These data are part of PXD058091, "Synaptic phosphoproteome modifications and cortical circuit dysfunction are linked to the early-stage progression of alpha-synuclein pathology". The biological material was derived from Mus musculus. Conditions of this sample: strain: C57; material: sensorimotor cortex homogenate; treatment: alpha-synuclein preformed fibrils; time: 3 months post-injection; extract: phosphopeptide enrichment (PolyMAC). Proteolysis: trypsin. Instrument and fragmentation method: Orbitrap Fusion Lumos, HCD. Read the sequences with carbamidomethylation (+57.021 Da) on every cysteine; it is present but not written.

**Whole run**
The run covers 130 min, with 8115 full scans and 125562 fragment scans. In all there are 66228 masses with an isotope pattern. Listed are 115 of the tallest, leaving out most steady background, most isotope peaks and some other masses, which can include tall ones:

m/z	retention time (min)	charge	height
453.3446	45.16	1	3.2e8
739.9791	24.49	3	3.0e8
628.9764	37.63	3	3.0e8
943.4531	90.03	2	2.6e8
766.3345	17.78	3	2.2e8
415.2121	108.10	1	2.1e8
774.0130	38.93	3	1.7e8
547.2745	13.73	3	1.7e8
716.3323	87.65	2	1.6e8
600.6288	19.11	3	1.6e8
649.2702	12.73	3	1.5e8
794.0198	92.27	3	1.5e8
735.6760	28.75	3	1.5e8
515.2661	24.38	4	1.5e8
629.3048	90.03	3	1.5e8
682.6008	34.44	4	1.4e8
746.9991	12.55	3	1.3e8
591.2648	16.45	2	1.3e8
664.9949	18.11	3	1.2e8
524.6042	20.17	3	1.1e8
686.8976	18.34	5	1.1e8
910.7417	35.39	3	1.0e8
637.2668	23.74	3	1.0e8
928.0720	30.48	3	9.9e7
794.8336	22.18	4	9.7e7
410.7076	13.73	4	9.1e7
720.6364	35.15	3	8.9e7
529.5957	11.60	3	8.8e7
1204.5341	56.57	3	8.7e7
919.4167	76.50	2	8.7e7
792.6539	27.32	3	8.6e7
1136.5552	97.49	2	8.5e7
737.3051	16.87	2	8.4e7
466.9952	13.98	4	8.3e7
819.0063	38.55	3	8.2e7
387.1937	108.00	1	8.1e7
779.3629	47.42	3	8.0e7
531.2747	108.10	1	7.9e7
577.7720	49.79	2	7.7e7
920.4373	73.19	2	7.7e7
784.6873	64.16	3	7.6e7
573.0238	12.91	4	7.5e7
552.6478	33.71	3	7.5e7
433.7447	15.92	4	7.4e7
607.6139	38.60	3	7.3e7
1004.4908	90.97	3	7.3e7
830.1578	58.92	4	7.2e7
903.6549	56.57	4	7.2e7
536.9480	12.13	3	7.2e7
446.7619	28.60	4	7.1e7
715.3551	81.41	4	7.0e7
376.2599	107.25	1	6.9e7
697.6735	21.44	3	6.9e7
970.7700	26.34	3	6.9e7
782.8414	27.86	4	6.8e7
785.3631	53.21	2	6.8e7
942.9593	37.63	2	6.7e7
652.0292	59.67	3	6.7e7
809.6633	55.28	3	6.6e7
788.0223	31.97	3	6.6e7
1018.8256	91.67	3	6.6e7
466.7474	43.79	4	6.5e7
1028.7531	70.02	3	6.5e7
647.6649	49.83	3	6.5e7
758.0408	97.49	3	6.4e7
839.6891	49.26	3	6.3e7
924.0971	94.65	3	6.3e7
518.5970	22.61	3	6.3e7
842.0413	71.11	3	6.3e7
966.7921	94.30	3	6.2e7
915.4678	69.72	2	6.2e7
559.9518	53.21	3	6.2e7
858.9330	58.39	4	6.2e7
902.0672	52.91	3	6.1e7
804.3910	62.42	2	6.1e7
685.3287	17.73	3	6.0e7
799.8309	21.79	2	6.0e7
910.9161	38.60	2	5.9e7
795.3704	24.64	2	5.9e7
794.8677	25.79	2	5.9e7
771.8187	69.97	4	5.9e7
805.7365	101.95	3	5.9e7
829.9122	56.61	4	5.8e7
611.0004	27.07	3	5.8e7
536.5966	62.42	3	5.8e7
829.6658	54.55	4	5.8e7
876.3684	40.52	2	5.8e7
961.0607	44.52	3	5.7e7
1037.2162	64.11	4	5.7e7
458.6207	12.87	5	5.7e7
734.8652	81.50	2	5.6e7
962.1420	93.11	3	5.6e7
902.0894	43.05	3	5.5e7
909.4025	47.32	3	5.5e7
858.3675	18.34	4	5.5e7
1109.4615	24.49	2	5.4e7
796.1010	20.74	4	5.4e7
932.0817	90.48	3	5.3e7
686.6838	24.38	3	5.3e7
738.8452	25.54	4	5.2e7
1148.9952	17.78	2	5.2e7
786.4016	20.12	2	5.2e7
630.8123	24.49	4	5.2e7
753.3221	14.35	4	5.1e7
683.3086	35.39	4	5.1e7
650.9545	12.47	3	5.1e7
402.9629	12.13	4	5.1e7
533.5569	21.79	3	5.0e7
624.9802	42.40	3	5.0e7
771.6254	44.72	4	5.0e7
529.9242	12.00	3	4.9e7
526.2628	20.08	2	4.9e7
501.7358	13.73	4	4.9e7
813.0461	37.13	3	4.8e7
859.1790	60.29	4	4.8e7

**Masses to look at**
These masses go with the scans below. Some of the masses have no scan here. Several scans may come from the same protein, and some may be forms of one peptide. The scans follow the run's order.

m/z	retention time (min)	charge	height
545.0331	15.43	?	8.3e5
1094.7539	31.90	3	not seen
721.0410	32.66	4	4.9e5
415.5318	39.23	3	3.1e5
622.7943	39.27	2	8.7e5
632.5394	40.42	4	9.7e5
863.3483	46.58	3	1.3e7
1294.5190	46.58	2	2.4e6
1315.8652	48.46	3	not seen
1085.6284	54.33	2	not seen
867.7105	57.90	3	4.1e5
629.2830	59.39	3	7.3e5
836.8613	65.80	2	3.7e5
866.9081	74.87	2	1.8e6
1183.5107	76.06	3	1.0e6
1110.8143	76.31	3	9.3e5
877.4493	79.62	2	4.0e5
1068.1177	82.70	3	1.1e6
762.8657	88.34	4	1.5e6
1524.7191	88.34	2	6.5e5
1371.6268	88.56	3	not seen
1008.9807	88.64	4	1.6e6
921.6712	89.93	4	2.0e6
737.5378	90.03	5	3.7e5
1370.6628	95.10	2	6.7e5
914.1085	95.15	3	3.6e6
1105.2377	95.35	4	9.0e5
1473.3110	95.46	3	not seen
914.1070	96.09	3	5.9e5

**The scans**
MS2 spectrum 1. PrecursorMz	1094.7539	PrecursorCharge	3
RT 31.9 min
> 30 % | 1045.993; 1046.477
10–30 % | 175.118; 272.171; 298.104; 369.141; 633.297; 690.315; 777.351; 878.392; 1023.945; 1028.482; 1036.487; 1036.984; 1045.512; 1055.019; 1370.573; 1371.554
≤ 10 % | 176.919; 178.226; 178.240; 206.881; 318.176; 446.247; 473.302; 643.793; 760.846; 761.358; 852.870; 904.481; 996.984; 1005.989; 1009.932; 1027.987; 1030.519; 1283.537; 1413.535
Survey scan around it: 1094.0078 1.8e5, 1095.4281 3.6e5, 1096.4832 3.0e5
Candidates, best first:
#1 (ac)-ADS(ph)ASESDTDAAGGGPAAMQSSCSATSGGSGGGGGGK [about even, 45%]
#2 (ac)-ADSASES(ph)DTDAAGGGPAAMQSSCSATSGGSGGGGGGK [less likely, 20%]
#3 (ac)-ADSASESDT(ph)DAAGGGPAAMQSSCSATSGGSGGGGGGK [less likely, 10%]
#4 (ac)-ADSAS(ph)ESDTDAAGGGPAAMQSSCSATSGGSGGGGGGK [less likely, 5%]
Localization is not certain.
Source protein: Coiled-coil domain-containing protein 6 (Ccdc6, D3YZP9)
Fragment ions for the first candidate:
- 298.104: b3-98
- 318.176: y4
- 369.141: b4-98
- 633.297: y9
- 690.315: y10
- 777.351: y11
- 878.392: y12
- 1283.537: y16
- 1370.573: y17
- 1413.535: b16-98

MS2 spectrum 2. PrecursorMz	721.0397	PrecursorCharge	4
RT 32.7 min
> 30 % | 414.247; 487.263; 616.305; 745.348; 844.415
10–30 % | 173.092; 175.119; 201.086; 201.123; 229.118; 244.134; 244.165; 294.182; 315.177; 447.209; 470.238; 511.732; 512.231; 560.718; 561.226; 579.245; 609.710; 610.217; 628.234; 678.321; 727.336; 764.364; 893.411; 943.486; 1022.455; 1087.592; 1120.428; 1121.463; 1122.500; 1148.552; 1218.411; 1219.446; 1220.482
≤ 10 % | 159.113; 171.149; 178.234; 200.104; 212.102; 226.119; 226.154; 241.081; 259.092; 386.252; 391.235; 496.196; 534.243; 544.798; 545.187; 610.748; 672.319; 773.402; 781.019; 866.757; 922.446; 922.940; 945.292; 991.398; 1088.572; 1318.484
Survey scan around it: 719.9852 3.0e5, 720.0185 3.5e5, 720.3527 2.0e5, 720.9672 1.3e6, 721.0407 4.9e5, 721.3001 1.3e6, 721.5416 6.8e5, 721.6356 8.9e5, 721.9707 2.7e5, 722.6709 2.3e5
Candidates, best first:
#1 GAAEEADS(ph)EDS(ph)DAEEKPVKQEDFPK [about even, 60%]
Source protein: Tuftelin-interacting protein 11 (Tfip11, Q9ERA6), if the peptide is right
Fragment ions:
- 200.104: b3
- 226.154: y2-18
- 244.165: y2
- 391.235: y3
- 745.348: y6-18
- 922.446: y16-98^2+
- 922.940: y16-98^2+ 13C
- 1087.592: y9

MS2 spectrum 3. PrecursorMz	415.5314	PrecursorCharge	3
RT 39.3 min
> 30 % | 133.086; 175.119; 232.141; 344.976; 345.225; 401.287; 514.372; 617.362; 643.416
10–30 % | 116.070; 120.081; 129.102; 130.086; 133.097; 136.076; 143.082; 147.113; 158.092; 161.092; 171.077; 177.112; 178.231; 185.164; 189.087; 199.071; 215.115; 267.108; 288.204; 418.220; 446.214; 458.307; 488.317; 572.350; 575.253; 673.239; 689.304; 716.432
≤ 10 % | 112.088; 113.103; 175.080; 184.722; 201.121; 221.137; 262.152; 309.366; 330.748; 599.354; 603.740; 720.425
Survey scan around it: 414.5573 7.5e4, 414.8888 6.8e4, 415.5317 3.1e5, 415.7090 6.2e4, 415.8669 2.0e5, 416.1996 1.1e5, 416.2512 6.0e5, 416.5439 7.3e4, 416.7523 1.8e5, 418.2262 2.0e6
Candidates, best first:
#1 GRS(ph)YENLLGR [almost certain, 99%]
Source protein: Apical junction component 1 homolog (Ajm1, A2AJA9)
Fragment ions:
- 112.088: imm(R-17)
- 136.076: imm(Y)
- 158.092: y1-17
- 175.119: y1
- 215.115: y2-17
- 232.141: y2
- 345.225: y3
- 446.214: b4-98
- 458.307: y4
- 572.350: y5
- 575.253: b5-98
- 673.239: b5
- 689.304: b6-98

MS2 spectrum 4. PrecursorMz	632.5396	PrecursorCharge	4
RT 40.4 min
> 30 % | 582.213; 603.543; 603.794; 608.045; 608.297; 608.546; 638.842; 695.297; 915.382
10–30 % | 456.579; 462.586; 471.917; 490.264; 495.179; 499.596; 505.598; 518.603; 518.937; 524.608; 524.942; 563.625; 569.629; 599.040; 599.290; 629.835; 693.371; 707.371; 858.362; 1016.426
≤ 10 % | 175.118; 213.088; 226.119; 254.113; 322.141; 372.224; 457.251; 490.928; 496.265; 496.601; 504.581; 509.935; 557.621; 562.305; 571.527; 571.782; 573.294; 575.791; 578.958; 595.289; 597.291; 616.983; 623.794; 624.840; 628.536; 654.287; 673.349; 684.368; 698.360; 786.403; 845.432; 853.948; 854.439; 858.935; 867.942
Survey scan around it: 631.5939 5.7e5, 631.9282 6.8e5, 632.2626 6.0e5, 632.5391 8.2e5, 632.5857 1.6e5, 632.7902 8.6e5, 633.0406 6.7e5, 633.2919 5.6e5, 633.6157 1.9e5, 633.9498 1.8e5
Candidates, best first:
#1 EGNVRVS(ph)RELPGHTGYLSCCR [highly likely, 90%]
Source protein: Guanine nucleotide-binding protein G(I)/G(S)/G(T) subunit beta-2 (Gnb2, P62880) (or a close relative)
Fragment ions:
- 175.118: y1
- 322.141: int TGY
- 495.179: y3
- 504.581: b13^3+
- 582.213: y4
- 608.045: precursor-98^4+
- 608.297: precursor-98^4+ 13C
- 608.546: precursor-98^4+ 13C2
- 638.842: b12-98^2+
- 654.287: y11^2+
- 695.297: y5
- 707.371: b13-98^2+
- 786.403: b15-98^2+
- 858.362: y6
- 867.942: b16-98^2+
- 915.382: y7
- 1016.426: y8

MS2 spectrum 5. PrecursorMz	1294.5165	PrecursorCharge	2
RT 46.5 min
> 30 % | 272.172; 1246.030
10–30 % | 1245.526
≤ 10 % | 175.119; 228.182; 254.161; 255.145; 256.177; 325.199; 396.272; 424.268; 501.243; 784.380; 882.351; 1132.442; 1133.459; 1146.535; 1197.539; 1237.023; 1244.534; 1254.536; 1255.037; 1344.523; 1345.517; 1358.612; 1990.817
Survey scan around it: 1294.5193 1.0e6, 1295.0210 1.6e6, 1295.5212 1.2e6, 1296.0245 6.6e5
Candidates, best first:
#1 RVS(ph)VCAETFNPDEEEEDNDPR [highly likely, 90%]
Source protein: cAMP-dependent protein kinase type II-alpha regulatory subunit (Prkar2a, P12367)
Fragment ions:
- 175.119: y1
- 228.182: a2
- 254.161: y2-18
- 255.145: y2-17
- 256.177: b2
- 272.172: y2
- 325.199: b3-98
- 424.268: b4-98
- 501.243: y4
- 784.380: b7-98
- 882.351: b7
- 1132.442: y9
- 1146.535: b10-98
- 1245.526: precursor-98^2+
- 1246.030: precursor-98^2+ 13C
- 1344.523: y11
- 1345.517: y11 13C
- 1358.612: b12-98

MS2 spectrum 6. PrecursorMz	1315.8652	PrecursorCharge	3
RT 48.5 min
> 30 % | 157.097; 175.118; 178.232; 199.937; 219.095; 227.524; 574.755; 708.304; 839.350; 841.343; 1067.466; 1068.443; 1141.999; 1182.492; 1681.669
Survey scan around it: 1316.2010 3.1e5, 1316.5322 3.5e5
Candidates, best first:
#1 S(ph)PPASAGSTEEPTGSGEAADASPEPSADEDDLMTCSNAR as its M+1 isotope [less likely, 20%]
#2 SPPASAGSTEEPTGSGEAADAS(ph)PEPSADEDDLMTCSNAR as its M+1 isotope [less likely, 15%]
#3 SPPAS(ph)AGSTEEPTGSGEAADASPEPSADEDDLMTCSNAR as its M+1 isotope [less likely, 5%]
#4 SPPASAGS(ph)TEEPTGSGEAADASPEPSADEDDLMTCSNAR as its M+1 isotope [less likely, 5%]
Localization is not certain.
Source protein: Apical junction component 1 homolog (Ajm1, A2AJA9), if the peptide is right
Fragment ions for the first candidate:
- 175.118: y1
- 708.304: y6
- 839.350: y7
- 841.343: y15^2+
- 1067.466: y9
- 1182.492: y10
- 1681.669: y15

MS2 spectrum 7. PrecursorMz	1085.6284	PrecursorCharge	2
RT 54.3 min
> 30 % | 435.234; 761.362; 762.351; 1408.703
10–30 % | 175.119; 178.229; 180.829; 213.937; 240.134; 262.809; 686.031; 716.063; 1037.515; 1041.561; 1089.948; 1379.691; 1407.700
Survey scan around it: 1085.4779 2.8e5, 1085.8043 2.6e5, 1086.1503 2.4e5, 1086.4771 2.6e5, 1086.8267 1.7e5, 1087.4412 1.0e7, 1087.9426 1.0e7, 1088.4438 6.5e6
Candidates, best first: no peptide assigned

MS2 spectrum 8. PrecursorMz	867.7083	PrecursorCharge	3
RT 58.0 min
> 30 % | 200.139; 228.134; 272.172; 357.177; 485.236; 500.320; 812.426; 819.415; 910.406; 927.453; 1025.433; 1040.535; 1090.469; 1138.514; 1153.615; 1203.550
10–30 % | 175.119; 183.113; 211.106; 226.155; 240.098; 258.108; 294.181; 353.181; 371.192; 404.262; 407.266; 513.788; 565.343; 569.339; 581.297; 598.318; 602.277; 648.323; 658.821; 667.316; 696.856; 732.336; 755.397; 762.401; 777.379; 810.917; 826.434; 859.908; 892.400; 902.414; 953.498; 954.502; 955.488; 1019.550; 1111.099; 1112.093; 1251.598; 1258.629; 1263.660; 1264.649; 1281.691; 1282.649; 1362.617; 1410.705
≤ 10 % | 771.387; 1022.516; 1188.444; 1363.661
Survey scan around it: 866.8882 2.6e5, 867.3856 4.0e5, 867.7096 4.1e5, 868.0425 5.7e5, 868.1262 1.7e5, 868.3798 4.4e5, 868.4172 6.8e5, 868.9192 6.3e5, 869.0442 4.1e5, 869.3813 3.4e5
Candidates, best first: unassigned

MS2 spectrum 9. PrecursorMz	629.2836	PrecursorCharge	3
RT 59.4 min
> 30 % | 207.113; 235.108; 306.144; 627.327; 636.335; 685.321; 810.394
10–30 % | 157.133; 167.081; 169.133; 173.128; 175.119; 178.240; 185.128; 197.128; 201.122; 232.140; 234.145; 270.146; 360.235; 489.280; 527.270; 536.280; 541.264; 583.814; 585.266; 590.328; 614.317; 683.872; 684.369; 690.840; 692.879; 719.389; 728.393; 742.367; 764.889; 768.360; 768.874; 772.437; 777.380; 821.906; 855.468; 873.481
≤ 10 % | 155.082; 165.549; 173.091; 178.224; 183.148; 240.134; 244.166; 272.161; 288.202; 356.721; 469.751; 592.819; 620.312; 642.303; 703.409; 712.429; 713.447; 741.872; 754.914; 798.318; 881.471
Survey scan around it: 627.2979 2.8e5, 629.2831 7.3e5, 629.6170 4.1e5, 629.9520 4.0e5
Candidates, best first:
#1 YAALSLS(ph)ETS(ph)LTEKGR [more likely than not, 80%]
#2 YAALSLS(ph)ET(ph)SLTEKGR [less likely, 10%]
Localization is not certain.
Source protein: Apical junction component 1 homolog (Ajm1, A2AJA9)
Fragment ions for the first candidate:
- 175.119: y1
- 207.113: a2
- 232.140: y2
- 235.108: b2
- 272.161: int ALS
- 306.144: b3
- 360.235: y3
- 489.280: y4
- 585.266: y10-98^2+
- 590.328: y5
- 685.321: y12-98^2+
- 703.409: y6
- 772.437: y7-98
- 777.380: y14-98^2+
- 873.481: y8-98

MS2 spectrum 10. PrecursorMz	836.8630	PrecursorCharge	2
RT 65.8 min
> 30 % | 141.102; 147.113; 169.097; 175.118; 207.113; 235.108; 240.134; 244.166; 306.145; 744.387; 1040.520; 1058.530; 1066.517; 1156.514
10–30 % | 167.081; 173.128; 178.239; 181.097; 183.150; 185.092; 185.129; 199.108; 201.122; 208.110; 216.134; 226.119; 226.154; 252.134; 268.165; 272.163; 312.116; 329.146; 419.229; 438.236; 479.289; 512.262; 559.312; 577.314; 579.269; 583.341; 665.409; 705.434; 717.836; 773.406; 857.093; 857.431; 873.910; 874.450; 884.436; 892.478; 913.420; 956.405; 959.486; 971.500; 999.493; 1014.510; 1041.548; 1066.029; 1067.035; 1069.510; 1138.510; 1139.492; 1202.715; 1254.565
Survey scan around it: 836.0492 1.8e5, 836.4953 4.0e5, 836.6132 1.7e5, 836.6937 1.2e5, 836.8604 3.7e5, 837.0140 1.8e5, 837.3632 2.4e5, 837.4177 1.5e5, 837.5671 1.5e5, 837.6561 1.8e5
Candidates, best first:
#1 YAALSLS(ph)ETSLT(ph)EK [less likely, 25%]
#2 YAALSLS(ph)ETS(ph)LTEK [less likely, 25%]
#3 YAALS(ph)LS(ph)ETSLTEK [less likely, 10%]
#4 YAALS(ph)LSETS(ph)LTEK [less likely, 10%]
Localization is not certain.
Source protein: Apical junction component 1 homolog (Ajm1, A2AJA9), if the peptide is right
Fragment ions for the first candidate:
- 147.113: y1
- 207.113: a2
- 235.108: b2
- 272.163: int ALS
- 306.145: b3
- 419.229: b4
- 559.312: y5-98
- 956.405: y8-98
- 1156.514: y10-98

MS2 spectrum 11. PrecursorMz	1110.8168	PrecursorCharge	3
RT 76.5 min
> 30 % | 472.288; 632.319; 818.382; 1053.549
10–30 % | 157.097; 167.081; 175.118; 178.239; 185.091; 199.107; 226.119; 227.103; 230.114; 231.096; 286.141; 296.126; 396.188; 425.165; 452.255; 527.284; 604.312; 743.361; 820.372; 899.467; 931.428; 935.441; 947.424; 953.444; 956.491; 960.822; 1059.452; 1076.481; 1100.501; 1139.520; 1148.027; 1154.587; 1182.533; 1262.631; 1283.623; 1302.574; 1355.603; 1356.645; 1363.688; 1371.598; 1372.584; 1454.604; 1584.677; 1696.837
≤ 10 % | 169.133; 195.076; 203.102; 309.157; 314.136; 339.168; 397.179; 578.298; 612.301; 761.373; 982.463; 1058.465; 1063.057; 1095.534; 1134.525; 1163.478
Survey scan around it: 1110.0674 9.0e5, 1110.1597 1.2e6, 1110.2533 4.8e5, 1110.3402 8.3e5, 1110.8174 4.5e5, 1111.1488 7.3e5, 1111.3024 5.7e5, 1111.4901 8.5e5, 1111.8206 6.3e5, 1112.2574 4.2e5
Candidates, best first:
#1 KISSESFSSLSSDYLETS(ph)PEEEGECPLSR [more likely than not, 65%]
Source protein: Guanylate cyclase soluble subunit alpha-2 (Gucy1a2, F8VQK3), if the peptide is right
Fragment ions:
- 175.118: y1
- 472.288: y4
- 527.284: b5-18
- 612.301: b12-17^2+
- 632.319: b6
- 743.361: y6-18
- 761.373: y6
- 818.382: y7
- 931.428: b17^2+
- 935.441: b9-18
- 947.424: y8
- 953.444: b9
- 1058.465: y9-18
- 1059.452: y9-17
- 1076.481: y9
- 1302.574: y11
- 1371.598: y12-98

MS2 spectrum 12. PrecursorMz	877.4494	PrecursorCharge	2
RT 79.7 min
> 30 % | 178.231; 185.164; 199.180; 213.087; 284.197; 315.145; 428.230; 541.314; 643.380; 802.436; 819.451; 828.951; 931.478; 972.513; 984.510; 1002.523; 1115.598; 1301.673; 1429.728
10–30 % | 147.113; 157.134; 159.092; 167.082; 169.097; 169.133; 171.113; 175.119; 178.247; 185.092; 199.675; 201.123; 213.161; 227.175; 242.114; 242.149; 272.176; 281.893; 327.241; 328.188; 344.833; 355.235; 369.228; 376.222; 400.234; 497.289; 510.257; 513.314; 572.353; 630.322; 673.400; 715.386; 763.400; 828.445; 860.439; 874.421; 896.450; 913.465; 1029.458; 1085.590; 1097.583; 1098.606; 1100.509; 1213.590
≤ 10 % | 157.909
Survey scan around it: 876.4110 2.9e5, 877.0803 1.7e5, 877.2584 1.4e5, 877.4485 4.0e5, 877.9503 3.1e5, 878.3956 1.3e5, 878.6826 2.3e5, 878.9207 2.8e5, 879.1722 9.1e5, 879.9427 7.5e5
Candidates, best first:
#1 ILGAWLAEETSS(ph)LRK [about even, 55%]
#2 ILGAWLAEETS(ph)SLRK [about even, 40%]
Localization is not certain.
Source protein: Neurochondrin (Ncdn, Q9Z0E0)
Fragment ions for the first candidate:
- 147.113: y1
- 159.092: imm(W)
- 171.113: int LG
- 199.180: a2
- 227.175: b2
- 242.149: int LGA
- 284.197: b3
- 315.145: int GAW
- 327.241: a4
- 355.235: b4
- 428.230: int LGAW
- 541.314: b5
- 572.353: y5-98
- 673.400: y6-98
- 715.386: y13-98^2+
- 802.436: y7-98
- 931.478: y8-98
- 1002.523: y9-98
- 1029.458: y8
- 1100.509: y9
- 1115.598: y10-98
- 1213.590: y10
- 1301.673: y11-98
- 1429.728: y13-98

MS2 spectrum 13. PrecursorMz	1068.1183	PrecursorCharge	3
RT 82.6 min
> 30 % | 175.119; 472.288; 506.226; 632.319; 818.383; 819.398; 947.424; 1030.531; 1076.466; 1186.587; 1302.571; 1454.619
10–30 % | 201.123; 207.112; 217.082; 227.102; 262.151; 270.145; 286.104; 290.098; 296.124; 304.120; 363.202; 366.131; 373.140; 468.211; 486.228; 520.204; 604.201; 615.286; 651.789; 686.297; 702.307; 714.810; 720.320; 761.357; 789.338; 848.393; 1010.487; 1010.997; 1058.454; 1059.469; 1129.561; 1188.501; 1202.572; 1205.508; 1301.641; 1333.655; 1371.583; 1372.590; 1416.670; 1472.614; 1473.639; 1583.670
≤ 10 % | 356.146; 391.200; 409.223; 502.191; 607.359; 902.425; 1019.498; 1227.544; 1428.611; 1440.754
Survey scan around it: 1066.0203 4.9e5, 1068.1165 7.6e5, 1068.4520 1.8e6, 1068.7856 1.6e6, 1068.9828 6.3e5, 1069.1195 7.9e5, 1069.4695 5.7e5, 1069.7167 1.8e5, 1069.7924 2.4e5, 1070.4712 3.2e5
Candidates, best first:
#1 ISSESFSSLSSDYLETS(ph)PEEEGECPLSR [almost certain, 98%]
Source protein: Guanylate cyclase soluble subunit alpha-2 (Gucy1a2, F8VQK3)
Fragment ions:
- 175.119: y1
- 201.123: b2
- 217.082: int SE
- 227.102: int PE
- 262.151: y2
- 270.145: b3-18
- 290.098: int SSD
- 356.146: int PEE
- 366.131: int SDY
- 472.288: y4
- 615.286: y5-17
- 632.319: y5
- 651.789: y11^2+
- 686.297: y12-98^2+
- 720.320: b7-18
- 761.357: y6
- 818.383: y7
- 947.424: y8
- 1058.454: y9-18
- 1076.466: y9
- 1205.508: y10
- 1227.544: b12
- 1302.571: y11
- 1371.583: y12-98
- 1372.590: b13-18
Further peaks fit a co-eluting peptide: ELGDDCNFGPALGEVGEAMR (2+), giving y8 848.393, y11 1129.561, y12 1186.587, y13 1333.655

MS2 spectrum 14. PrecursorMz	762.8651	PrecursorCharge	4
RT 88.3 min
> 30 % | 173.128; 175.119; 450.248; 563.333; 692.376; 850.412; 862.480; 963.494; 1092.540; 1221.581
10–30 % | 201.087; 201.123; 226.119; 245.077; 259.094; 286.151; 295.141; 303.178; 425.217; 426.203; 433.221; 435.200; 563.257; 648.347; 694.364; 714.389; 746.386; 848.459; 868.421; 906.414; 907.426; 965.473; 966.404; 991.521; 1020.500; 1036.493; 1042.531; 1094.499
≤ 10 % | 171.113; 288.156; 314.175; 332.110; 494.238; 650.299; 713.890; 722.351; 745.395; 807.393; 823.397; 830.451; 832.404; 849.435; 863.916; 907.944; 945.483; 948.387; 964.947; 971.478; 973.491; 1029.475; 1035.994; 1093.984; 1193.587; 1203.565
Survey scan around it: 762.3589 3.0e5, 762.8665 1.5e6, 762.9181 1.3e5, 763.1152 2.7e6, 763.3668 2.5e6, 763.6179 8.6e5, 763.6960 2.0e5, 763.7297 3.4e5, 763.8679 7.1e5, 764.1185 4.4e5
Candidates, best first:
#1 SLSSS(ph)PQAQPPRPAELSDEEVAELFQR [more likely than not, 75%]
#2 SLSS(ph)SPQAQPPRPAELSDEEVAELFQR [less likely, 20%]
Localization is not certain.
Source protein: GRIP1-associated protein 1 (Gripap1, Q8VD04)
Fragment ions for the first candidate:
- 171.113: int VA
- 173.128: a2
- 175.119: y1
- 201.087: int AE
- 201.123: b2
- 226.119: int PQ
- 245.077: int DE
- 259.094: int EE
- 286.151: y2-17
- 288.156: b3
- 303.178: y2
- 314.175: int AEL
- 332.110: int SDE
- 425.217: int PQAQ
- 433.221: y3-17
- 450.248: y3
- 563.333: y4
- 648.347: int PPRPAE
- 650.299: b12-17^2+
- 692.376: y5
- 745.395: y6-18
- 746.386: y6-17
- 862.480: y7
- 863.916: b16^2+
- 868.421: b9-98
- 907.426: b17^2+
- 948.387: b9-18
- 964.947: b18^2+
- 965.473: b10-98
- 966.404: b9
- 991.521: y8
- 1029.475: b19^2+
- 1093.984: b20^2+

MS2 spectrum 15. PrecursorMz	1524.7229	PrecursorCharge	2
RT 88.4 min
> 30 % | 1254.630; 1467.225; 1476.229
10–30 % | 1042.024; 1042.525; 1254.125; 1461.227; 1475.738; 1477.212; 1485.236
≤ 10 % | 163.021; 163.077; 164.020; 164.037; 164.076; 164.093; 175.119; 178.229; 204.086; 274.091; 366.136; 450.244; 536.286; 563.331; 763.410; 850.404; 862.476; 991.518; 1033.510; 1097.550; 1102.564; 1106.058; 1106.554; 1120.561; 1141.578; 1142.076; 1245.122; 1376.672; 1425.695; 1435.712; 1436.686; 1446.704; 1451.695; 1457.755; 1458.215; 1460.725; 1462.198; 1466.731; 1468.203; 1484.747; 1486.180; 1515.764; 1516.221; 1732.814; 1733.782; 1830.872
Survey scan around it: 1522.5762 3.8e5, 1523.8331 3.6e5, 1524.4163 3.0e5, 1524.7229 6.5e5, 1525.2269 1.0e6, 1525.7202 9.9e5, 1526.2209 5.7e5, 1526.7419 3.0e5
Candidates, best first:
#1 S(ph)LSSSPQAQPPRPAELSDEEVAELFQR [about even, 45%]
#2 SLSSS(ph)PQAQPPRPAELSDEEVAELFQR [less likely, 35%]
#3 SLS(ph)SSPQAQPPRPAELSDEEVAELFQR [less likely, 10%]
#4 SLSS(ph)SPQAQPPRPAELSDEEVAELFQR [less likely, 10%]
Localization is not certain.
Source protein: GRIP1-associated protein 1 (Gripap1, Q8VD04)
Fragment ions for the first candidate:
- 175.119: y1
- 450.244: y3
- 563.331: y4
- 763.410: y6
- 862.476: y7
- 991.518: y8
- 1033.510: y18-17^2+
- 1042.024: y18^2+
- 1042.525: y18^2+ 13C
- 1097.550: y19-17^2+
- 1102.564: y9-18
- 1106.058: y19^2+
- 1106.554: y19^2+ 13C
- 1120.561: y9
- 1141.578: y20^2+
- 1142.076: y20^2+ 13C
- 1245.122: y22-18^2+
- 1254.125: y22^2+
- 1254.630: y22^2+ 13C
- 1435.712: y12
- 1475.738: precursor-98^2+
- 1515.764: b15-98
- 1516.221: precursor-17^2+
- 1732.814: y15
- 1830.872: b18-98

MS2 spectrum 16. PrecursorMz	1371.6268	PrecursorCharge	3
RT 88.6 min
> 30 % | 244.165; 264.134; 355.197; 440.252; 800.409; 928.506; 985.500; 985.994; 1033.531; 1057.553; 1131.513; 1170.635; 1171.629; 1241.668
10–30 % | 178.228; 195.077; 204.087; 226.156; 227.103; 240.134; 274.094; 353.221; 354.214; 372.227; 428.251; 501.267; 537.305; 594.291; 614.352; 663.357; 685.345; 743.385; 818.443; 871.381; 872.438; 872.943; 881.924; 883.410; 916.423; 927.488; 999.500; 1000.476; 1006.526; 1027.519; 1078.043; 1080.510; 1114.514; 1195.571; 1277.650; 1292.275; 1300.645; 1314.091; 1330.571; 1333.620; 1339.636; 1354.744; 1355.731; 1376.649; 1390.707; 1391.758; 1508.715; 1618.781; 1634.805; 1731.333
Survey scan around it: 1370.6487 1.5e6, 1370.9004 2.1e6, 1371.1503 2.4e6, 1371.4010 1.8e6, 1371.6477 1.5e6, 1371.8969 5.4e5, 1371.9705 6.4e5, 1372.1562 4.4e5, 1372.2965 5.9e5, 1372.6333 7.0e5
Candidates, best first:
#1 KLES(ph)PPPSTNPFLEDETT(ph)PEMEELALEKGELEQPK [more likely than not, 70%]
#2 KLES(ph)PPPSTNPFLEDET(ph)TPEMEELALEKGELEQPK [less likely, 25%]
Localization is not certain.
Source protein: Vacuolar protein sorting-associated protein 53 homolog (Vps53, Q8CCB4)
Fragment ions for the first candidate:
- 226.156: y2-18
- 227.103: int PE
- 244.165: y2
- 353.221: b3-18
- 354.214: y3-18
- 355.197: y3-17
- 372.227: y3
- 428.251: int LEKG
- 440.252: b4-98
- 501.267: y4
- 537.305: b5-98
- 594.291: int PPPSTN
- 614.352: y5
- 743.385: y6
- 800.409: y7
- 818.443: b8-98
- 872.438: y15^2+
- 872.943: y15^2+ 13C
- 916.423: b8
- 928.506: y8
- 985.500: y17^2+
- 1033.531: b10-98
- 1057.553: y9
- 1131.513: b10
- 1170.635: y10
- 1171.629: y10 13C
- 1241.668: y11
- 1277.650: b12-98
- 1354.744: y12
- 1634.805: b15-98

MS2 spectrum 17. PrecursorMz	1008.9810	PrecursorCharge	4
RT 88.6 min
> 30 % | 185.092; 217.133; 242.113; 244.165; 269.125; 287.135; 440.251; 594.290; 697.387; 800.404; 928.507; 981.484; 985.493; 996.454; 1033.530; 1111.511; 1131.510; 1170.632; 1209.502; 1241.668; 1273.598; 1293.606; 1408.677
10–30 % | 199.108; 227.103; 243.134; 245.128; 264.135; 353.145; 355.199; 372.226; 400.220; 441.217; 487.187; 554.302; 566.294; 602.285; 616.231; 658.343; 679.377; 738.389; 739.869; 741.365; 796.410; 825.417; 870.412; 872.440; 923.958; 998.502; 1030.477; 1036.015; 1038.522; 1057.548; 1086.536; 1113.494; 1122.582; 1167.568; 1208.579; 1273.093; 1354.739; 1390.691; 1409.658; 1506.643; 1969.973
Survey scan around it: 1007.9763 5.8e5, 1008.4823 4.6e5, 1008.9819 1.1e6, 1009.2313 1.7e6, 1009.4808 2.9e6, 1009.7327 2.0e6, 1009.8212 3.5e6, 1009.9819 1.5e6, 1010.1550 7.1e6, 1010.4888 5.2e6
Candidates, best first:
#1 KLES(ph)PPPSTNPFLEDETTPEMEELALEKGELEQPK [highly likely, 85%]
Source protein: Vacuolar protein sorting-associated protein 53 homolog (Vps53, Q8CCB4)
Fragment ions:
- 244.165: y2
- 355.199: y3-17
- 372.226: y3
- 440.251: b4-98
- 487.187: int PEME
- 594.290: int PPPSTN
- 602.285: int PFLED
- 616.231: int PEMEE
- 800.404: y7
- 872.440: y15^2+
- 928.507: y8
- 985.493: y17^2+
- 1033.530: b10-98
- 1036.015: y18^2+
- 1057.548: y9
- 1086.536: y19^2+
- 1113.494: b10-18
- 1131.510: b10
- 1170.632: y10
- 1208.579: y21^2+
- 1241.668: y11
- 1273.093: y22^2+
- 1273.598: y22^2+ 13C
- 1354.739: y12
- 1969.973: y17

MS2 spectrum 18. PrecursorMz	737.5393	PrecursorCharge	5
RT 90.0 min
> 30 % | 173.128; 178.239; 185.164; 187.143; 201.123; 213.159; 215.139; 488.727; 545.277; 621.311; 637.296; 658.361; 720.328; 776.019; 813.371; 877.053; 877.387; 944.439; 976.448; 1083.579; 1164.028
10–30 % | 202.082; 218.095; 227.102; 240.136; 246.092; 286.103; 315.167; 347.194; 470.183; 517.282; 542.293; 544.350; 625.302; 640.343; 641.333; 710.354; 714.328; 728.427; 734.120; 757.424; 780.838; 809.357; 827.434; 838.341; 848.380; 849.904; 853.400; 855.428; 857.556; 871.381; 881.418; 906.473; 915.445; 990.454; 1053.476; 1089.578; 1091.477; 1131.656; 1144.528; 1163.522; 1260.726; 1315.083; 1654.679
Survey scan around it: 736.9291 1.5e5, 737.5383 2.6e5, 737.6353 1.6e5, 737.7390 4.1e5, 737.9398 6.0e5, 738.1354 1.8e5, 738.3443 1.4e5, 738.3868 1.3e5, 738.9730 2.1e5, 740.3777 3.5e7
Candidates, best first:
#1 VILSNMVSISSEPFGHLVDDGDIS(ph)DPEEHHAEK [highly likely, 90%]
Source protein: EARP and GARP complex-interacting protein 1 (Eipr1, Q8K0G5)
Fragment ions:
- 173.128: int LS-28
- 185.164: a2
- 201.123: int LS
- 202.082: int SN
- 213.159: b2
- 218.095: int NM-28
- 227.102: int EP
- 246.092: int NM
- 315.167: int LSN
- 347.194: y3
- 488.727: y8^2+
- 621.311: y5
- 637.296: y11-98^2+
- 640.343: b6-18
- 641.333: b6-17
- 658.361: b6
- 757.424: b7
- 780.838: y14-98^2+
- 827.434: b8-17
- 838.341: y15-98^2+
- 906.473: b17^2+
- 976.448: y8
- 1091.477: y9
- 1163.522: y21-98^2+
- 1164.028: y21-98^2+ 13C
- 1315.083: y24-98^2+

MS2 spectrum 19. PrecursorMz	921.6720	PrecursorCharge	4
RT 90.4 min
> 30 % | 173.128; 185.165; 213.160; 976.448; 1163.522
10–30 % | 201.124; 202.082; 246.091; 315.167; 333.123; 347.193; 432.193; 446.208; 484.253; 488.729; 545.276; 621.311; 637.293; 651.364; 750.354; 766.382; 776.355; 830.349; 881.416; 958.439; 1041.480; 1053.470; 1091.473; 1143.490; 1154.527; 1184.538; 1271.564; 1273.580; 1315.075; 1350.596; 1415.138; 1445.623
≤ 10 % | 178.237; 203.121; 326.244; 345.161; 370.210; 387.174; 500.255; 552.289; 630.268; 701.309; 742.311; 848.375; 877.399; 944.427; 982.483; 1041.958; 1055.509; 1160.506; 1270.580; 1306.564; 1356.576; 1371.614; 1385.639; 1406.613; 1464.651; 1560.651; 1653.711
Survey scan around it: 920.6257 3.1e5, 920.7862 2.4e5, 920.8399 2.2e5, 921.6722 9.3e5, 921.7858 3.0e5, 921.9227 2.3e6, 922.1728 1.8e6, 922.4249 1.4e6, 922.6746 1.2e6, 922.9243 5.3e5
Same neutral mass as scan 18, at another charge and at about the same time. Shared peaks include scan 18's b2, y3, y5, y8, y8^2+ and y9.
Candidates, best first:
#1 VILSNMVSISSEPFGHLVDDGDIS(ph)DPEEHHAEK [almost certain, 99%]
Source protein: EARP and GARP complex-interacting protein 1 (Eipr1, Q8K0G5)
Fragment ions:
- 173.128: int LS-28
- 185.165: a2
- 201.124: int LS
- 202.082: int SN
- 213.160: b2
- 246.091: int NM
- 315.167: int LSN
- 326.244: b3
- 333.123: int SNM
- 345.161: int NMV
- 347.193: y3
- 432.193: int SNMV
- 446.208: int LSNM
- 484.253: y4
- 488.729: y8^2+
- 552.289: int PFGHL
- 621.311: y5
- 630.268: int PEEHH
- 637.293: y11-98^2+
- 651.364: int PFGHLV
- 750.354: y6
- 944.427: y17-98^2+
- 958.439: y8-18
- 976.448: y8
- 1091.473: y9
- 1160.506: y10-98
- 1163.522: y21-98^2+
- 1271.564: y23-98^2+
- 1273.580: y11-98
- 1315.075: y24-98^2+
- 1371.614: y25-98^2+
- 1415.138: y26-98^2+
- 1445.623: y13-98
- 1560.651: y14-98

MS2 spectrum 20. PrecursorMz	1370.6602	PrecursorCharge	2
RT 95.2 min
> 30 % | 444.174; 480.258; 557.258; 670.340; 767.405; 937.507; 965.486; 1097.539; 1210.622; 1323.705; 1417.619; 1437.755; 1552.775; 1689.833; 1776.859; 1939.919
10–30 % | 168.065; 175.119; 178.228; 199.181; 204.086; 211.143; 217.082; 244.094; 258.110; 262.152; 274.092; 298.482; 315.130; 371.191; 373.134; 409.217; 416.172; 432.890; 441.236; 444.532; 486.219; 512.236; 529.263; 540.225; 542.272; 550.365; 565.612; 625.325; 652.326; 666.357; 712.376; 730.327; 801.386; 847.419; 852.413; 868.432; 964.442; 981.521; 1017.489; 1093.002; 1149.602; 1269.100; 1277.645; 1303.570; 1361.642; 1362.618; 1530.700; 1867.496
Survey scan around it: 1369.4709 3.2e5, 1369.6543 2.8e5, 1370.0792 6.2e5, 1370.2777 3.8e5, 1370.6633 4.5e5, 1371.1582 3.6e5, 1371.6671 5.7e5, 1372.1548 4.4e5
Candidates, best first:
#1 ADQELLMYSHDNIICGITSVAFSR [almost certain, 99%]
Source protein: Guanine nucleotide-binding protein G(I)/G(S)/G(T) subunit beta-2 (Gnb2, P62880)
Fragment ions:
- 175.119: y1
- 244.094: int DQ
- 258.110: int QE
- 262.152: y2
- 315.130: b3
- 371.191: int QEL
- 373.134: int DQE
- 409.217: y3
- 444.174: b4
- 480.258: y4
- 486.219: int DQEL
- 529.263: a5
- 540.225: b5-17
- 557.258: b5
- 652.326: b6-18
- 666.357: y6
- 670.340: b6
- 767.405: y7
- 801.386: b7
- 937.507: y9
- 964.442: b8
- 1097.539: y10
- 1210.622: y11
- 1269.100: y22-17^2+
- 1277.645: y22^2+
- 1303.570: b11
- 1323.705: y12
- 1361.642: precursor-18^2+
- 1417.619: b12
- 1437.755: y13
- 1530.700: b13
- 1552.775: y14
- 1689.833: y15
- 1776.859: y16
- 1939.919: y17

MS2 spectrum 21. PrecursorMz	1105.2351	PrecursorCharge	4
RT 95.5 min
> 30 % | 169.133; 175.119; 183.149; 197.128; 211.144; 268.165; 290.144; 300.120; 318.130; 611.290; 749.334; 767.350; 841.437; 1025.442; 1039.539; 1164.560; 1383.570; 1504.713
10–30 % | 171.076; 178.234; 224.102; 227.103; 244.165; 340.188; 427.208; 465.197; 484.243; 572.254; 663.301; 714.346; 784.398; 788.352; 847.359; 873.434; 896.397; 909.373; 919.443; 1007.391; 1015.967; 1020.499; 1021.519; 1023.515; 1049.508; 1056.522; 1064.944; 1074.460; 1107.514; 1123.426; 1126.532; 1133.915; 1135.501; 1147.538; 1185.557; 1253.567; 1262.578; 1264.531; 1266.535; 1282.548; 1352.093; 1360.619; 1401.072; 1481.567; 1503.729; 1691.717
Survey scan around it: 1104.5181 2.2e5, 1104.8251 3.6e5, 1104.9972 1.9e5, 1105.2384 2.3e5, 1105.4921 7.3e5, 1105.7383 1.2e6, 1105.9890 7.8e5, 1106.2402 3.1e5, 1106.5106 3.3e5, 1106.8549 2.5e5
Candidates, best first:
#1 TSEFPTPLFSGPLEPVACGSVISEGS(ph)PLTEQEESS(ph)PSHDR [more likely than not, 75%]
#2 TSEFPTPLFSGPLEPVACGSVISEGS(ph)PLTEQEES(ph)SPSHDR [less likely, 5%]
Localization is not certain.
Source protein: SRSF protein kinase 2 (Srpk2, O54781)
Fragment ions for the first candidate:
- 169.133: int PV-28
- 171.076: b2-18
- 175.119: y1
- 183.149: int PL-28
- 197.128: int PV
- 211.144: int PL
- 227.103: int EP
- 268.165: int GPL
- 290.144: y2
- 300.120: b3-18
- 318.130: b3
- 340.188: int PLE
- 427.208: y3
- 465.197: b4
- 572.254: int PVACGS
- 611.290: y5
- 663.301: b6
- 767.350: y7-98
- 873.434: b8
- 896.397: y8-98
- 909.373: y16-98^2+
- 1020.499: b9
- 1025.442: y9-98
- 1107.514: b10
- 1123.426: y9
- 1164.560: b11
- 1282.548: y11-98
- 1383.570: y12-98
- 1401.072: y25-17^2+
- 1481.567: y12
- 1503.729: b14
- 1691.717: y14

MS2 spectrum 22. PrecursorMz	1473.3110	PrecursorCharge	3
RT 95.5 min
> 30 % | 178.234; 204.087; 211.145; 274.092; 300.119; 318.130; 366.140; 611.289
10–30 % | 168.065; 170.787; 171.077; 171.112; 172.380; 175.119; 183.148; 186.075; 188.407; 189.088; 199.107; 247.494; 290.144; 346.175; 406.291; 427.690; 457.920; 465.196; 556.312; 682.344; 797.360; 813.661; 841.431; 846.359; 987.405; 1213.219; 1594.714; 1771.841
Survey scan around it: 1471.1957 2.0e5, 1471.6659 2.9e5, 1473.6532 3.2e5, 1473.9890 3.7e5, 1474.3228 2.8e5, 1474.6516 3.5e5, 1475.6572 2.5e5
Candidates, best first:
#1 TSEFPT(ph)PLFSGPLEPVACGSVISEGSPLTEQEESS(ph)PSHDR [less likely, 20%]
#2 TSEFPTPLFS(ph)GPLEPVACGSVISEGSPLTEQEESS(ph)PSHDR [less likely, 10%]
#3 TSEFPTPLFSGPLEPVACGSVISEGS(ph)PLTEQEESS(ph)PSHDR [less likely, 10%]
Localization is not certain.
Source protein: SRSF protein kinase 2 (Srpk2, O54781), if the peptide is right
Fragment ions for the first candidate:
- 171.077: b2-18
- 175.119: y1
- 189.088: b2
- 290.144: y2
- 300.119: b3-18
- 318.130: b3
- 465.196: b4
- 611.289: y5
- 797.360: y14-98^2+
- 846.359: y14^2+

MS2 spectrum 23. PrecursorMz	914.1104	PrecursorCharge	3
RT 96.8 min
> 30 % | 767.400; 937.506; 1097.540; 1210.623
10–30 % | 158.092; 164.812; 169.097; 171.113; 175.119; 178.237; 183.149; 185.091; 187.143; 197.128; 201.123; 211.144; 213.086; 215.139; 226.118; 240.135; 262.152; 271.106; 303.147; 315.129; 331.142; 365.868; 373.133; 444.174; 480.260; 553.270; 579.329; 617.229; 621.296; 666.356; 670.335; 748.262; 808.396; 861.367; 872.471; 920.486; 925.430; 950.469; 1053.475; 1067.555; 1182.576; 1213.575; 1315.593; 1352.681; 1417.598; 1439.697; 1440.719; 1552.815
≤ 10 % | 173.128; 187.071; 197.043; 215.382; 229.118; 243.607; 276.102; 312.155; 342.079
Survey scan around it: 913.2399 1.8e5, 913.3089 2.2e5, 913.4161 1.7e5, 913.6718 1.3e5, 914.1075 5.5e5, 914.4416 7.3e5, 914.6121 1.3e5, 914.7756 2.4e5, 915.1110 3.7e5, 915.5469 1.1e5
Same neutral mass as scan 20, at another charge, but 2 min later. Shared peaks include scan 20's y1, y2, y4, y6, y7, y9, y10 and y11.
Candidates, best first:
#1 ADQELLMYSHDNIICGITSVAFSR [almost certain, 99%]
Source protein: Guanine nucleotide-binding protein G(I)/G(S)/G(T) subunit beta-2 (Gnb2, P62880)
Fragment ions:
- 158.092: y1-17
- 171.113: int GI
- 175.119: y1
- 187.071: b2
- 187.143: int IT-28
- 197.128: int IT-18
- 215.139: int IT
- 262.152: y2
- 315.129: b3
- 331.142: int ICG
- 373.133: int DQE
- 444.174: b4
- 480.260: y4
- 579.329: y5
- 666.356: y6
- 670.335: b6
- 767.400: y7
- 920.486: y9-17
- 937.506: y9
- 1097.540: y10
- 1210.623: y11
- 1213.575: y21^2+
- 1417.598: b12

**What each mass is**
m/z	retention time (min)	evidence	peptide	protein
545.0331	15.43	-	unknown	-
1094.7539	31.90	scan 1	(ac)-ADS(ph)ASESDTDAAGGGPAAMQSSCSATSGGSGGGGGGK (site uncertain)	Ccdc6
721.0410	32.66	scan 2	GAAEEADS(ph)EDS(ph)DAEEKPVKQEDFPK (uncertain)	Tfip11, if the peptide is right
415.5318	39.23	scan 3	GRS(ph)YENLLGR	Ajm1
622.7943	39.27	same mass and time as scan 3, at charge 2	GRS(ph)YENLLGR	Ajm1
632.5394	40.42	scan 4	EGNVRVS(ph)RELPGHTGYLSCCR	Gnb2 (or a close relative)
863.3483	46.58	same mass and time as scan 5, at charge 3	RVS(ph)VCAETFNPDEEEEDNDPR	Prkar2a
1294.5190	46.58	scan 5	RVS(ph)VCAETFNPDEEEEDNDPR	Prkar2a
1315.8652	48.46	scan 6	S(ph)PPASAGSTEEPTGSGEAADASPEPSADEDDLMTCSNAR as its M+1 isotope (only a guess)	Ajm1, if the peptide is right
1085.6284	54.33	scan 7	unknown	-
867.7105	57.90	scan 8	unknown	-
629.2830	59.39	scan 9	YAALSLS(ph)ETS(ph)LTEKGR (site uncertain)	Ajm1
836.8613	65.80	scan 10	YAALSLS(ph)ETSLT(ph)EK (only a guess)	Ajm1, if the peptide is right
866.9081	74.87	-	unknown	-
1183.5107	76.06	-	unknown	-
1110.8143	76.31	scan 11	KISSESFSSLSSDYLETS(ph)PEEEGECPLSR (uncertain)	Gucy1a2, if the peptide is right
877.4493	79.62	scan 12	ILGAWLAEETSS(ph)LRK (site uncertain)	Ncdn
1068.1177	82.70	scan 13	ISSESFSSLSSDYLETS(ph)PEEEGECPLSR	Gucy1a2
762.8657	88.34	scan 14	SLSSS(ph)PQAQPPRPAELSDEEVAELFQR (site uncertain)	Gripap1
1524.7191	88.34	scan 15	S(ph)LSSSPQAQPPRPAELSDEEVAELFQR (site uncertain)	Gripap1
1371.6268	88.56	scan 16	KLES(ph)PPPSTNPFLEDETT(ph)PEMEELALEKGELEQPK (site uncertain)	Vps53
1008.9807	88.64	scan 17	KLES(ph)PPPSTNPFLEDETTPEMEELALEKGELEQPK	Vps53
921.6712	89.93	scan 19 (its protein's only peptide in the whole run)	VILSNMVSISSEPFGHLVDDGDIS(ph)DPEEHHAEK	Eipr1 (rests on one peptide)
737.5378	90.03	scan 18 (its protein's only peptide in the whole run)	VILSNMVSISSEPFGHLVDDGDIS(ph)DPEEHHAEK	Eipr1 (rests on one peptide)
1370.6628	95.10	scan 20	ADQELLMYSHDNIICGITSVAFSR	Gnb2
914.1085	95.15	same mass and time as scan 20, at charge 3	ADQELLMYSHDNIICGITSVAFSR	Gnb2
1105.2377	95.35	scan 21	TSEFPTPLFSGPLEPVACGSVISEGS(ph)PLTEQEESS(ph)PSHDR (site uncertain)	Srpk2
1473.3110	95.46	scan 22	TSEFPT(ph)PLFSGPLEPVACGSVISEGSPLTEQEESS(ph)PSHDR (only a guess)	Srpk2, if the peptide is right
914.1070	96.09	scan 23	ADQELLMYSHDNIICGITSVAFSR	Gnb2

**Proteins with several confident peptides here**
- Scans 3 and 9: 2 peptides of Apical junction component 1 homolog (Ajm1, A2AJA9). These scans cover residues 466-475 and 503-518 of its 974 residues. Scans 6 and 10 may belong here too.
- Scans 4, 20 and 23: 2 peptides of Guanine nucleotide-binding protein G(I)/G(S)/G(T) subunit beta-2 (Gnb2, P62880). These scans cover residues 130-150 and 257-280 of its 340 residues. 1 of the peptides could also come from a close relative.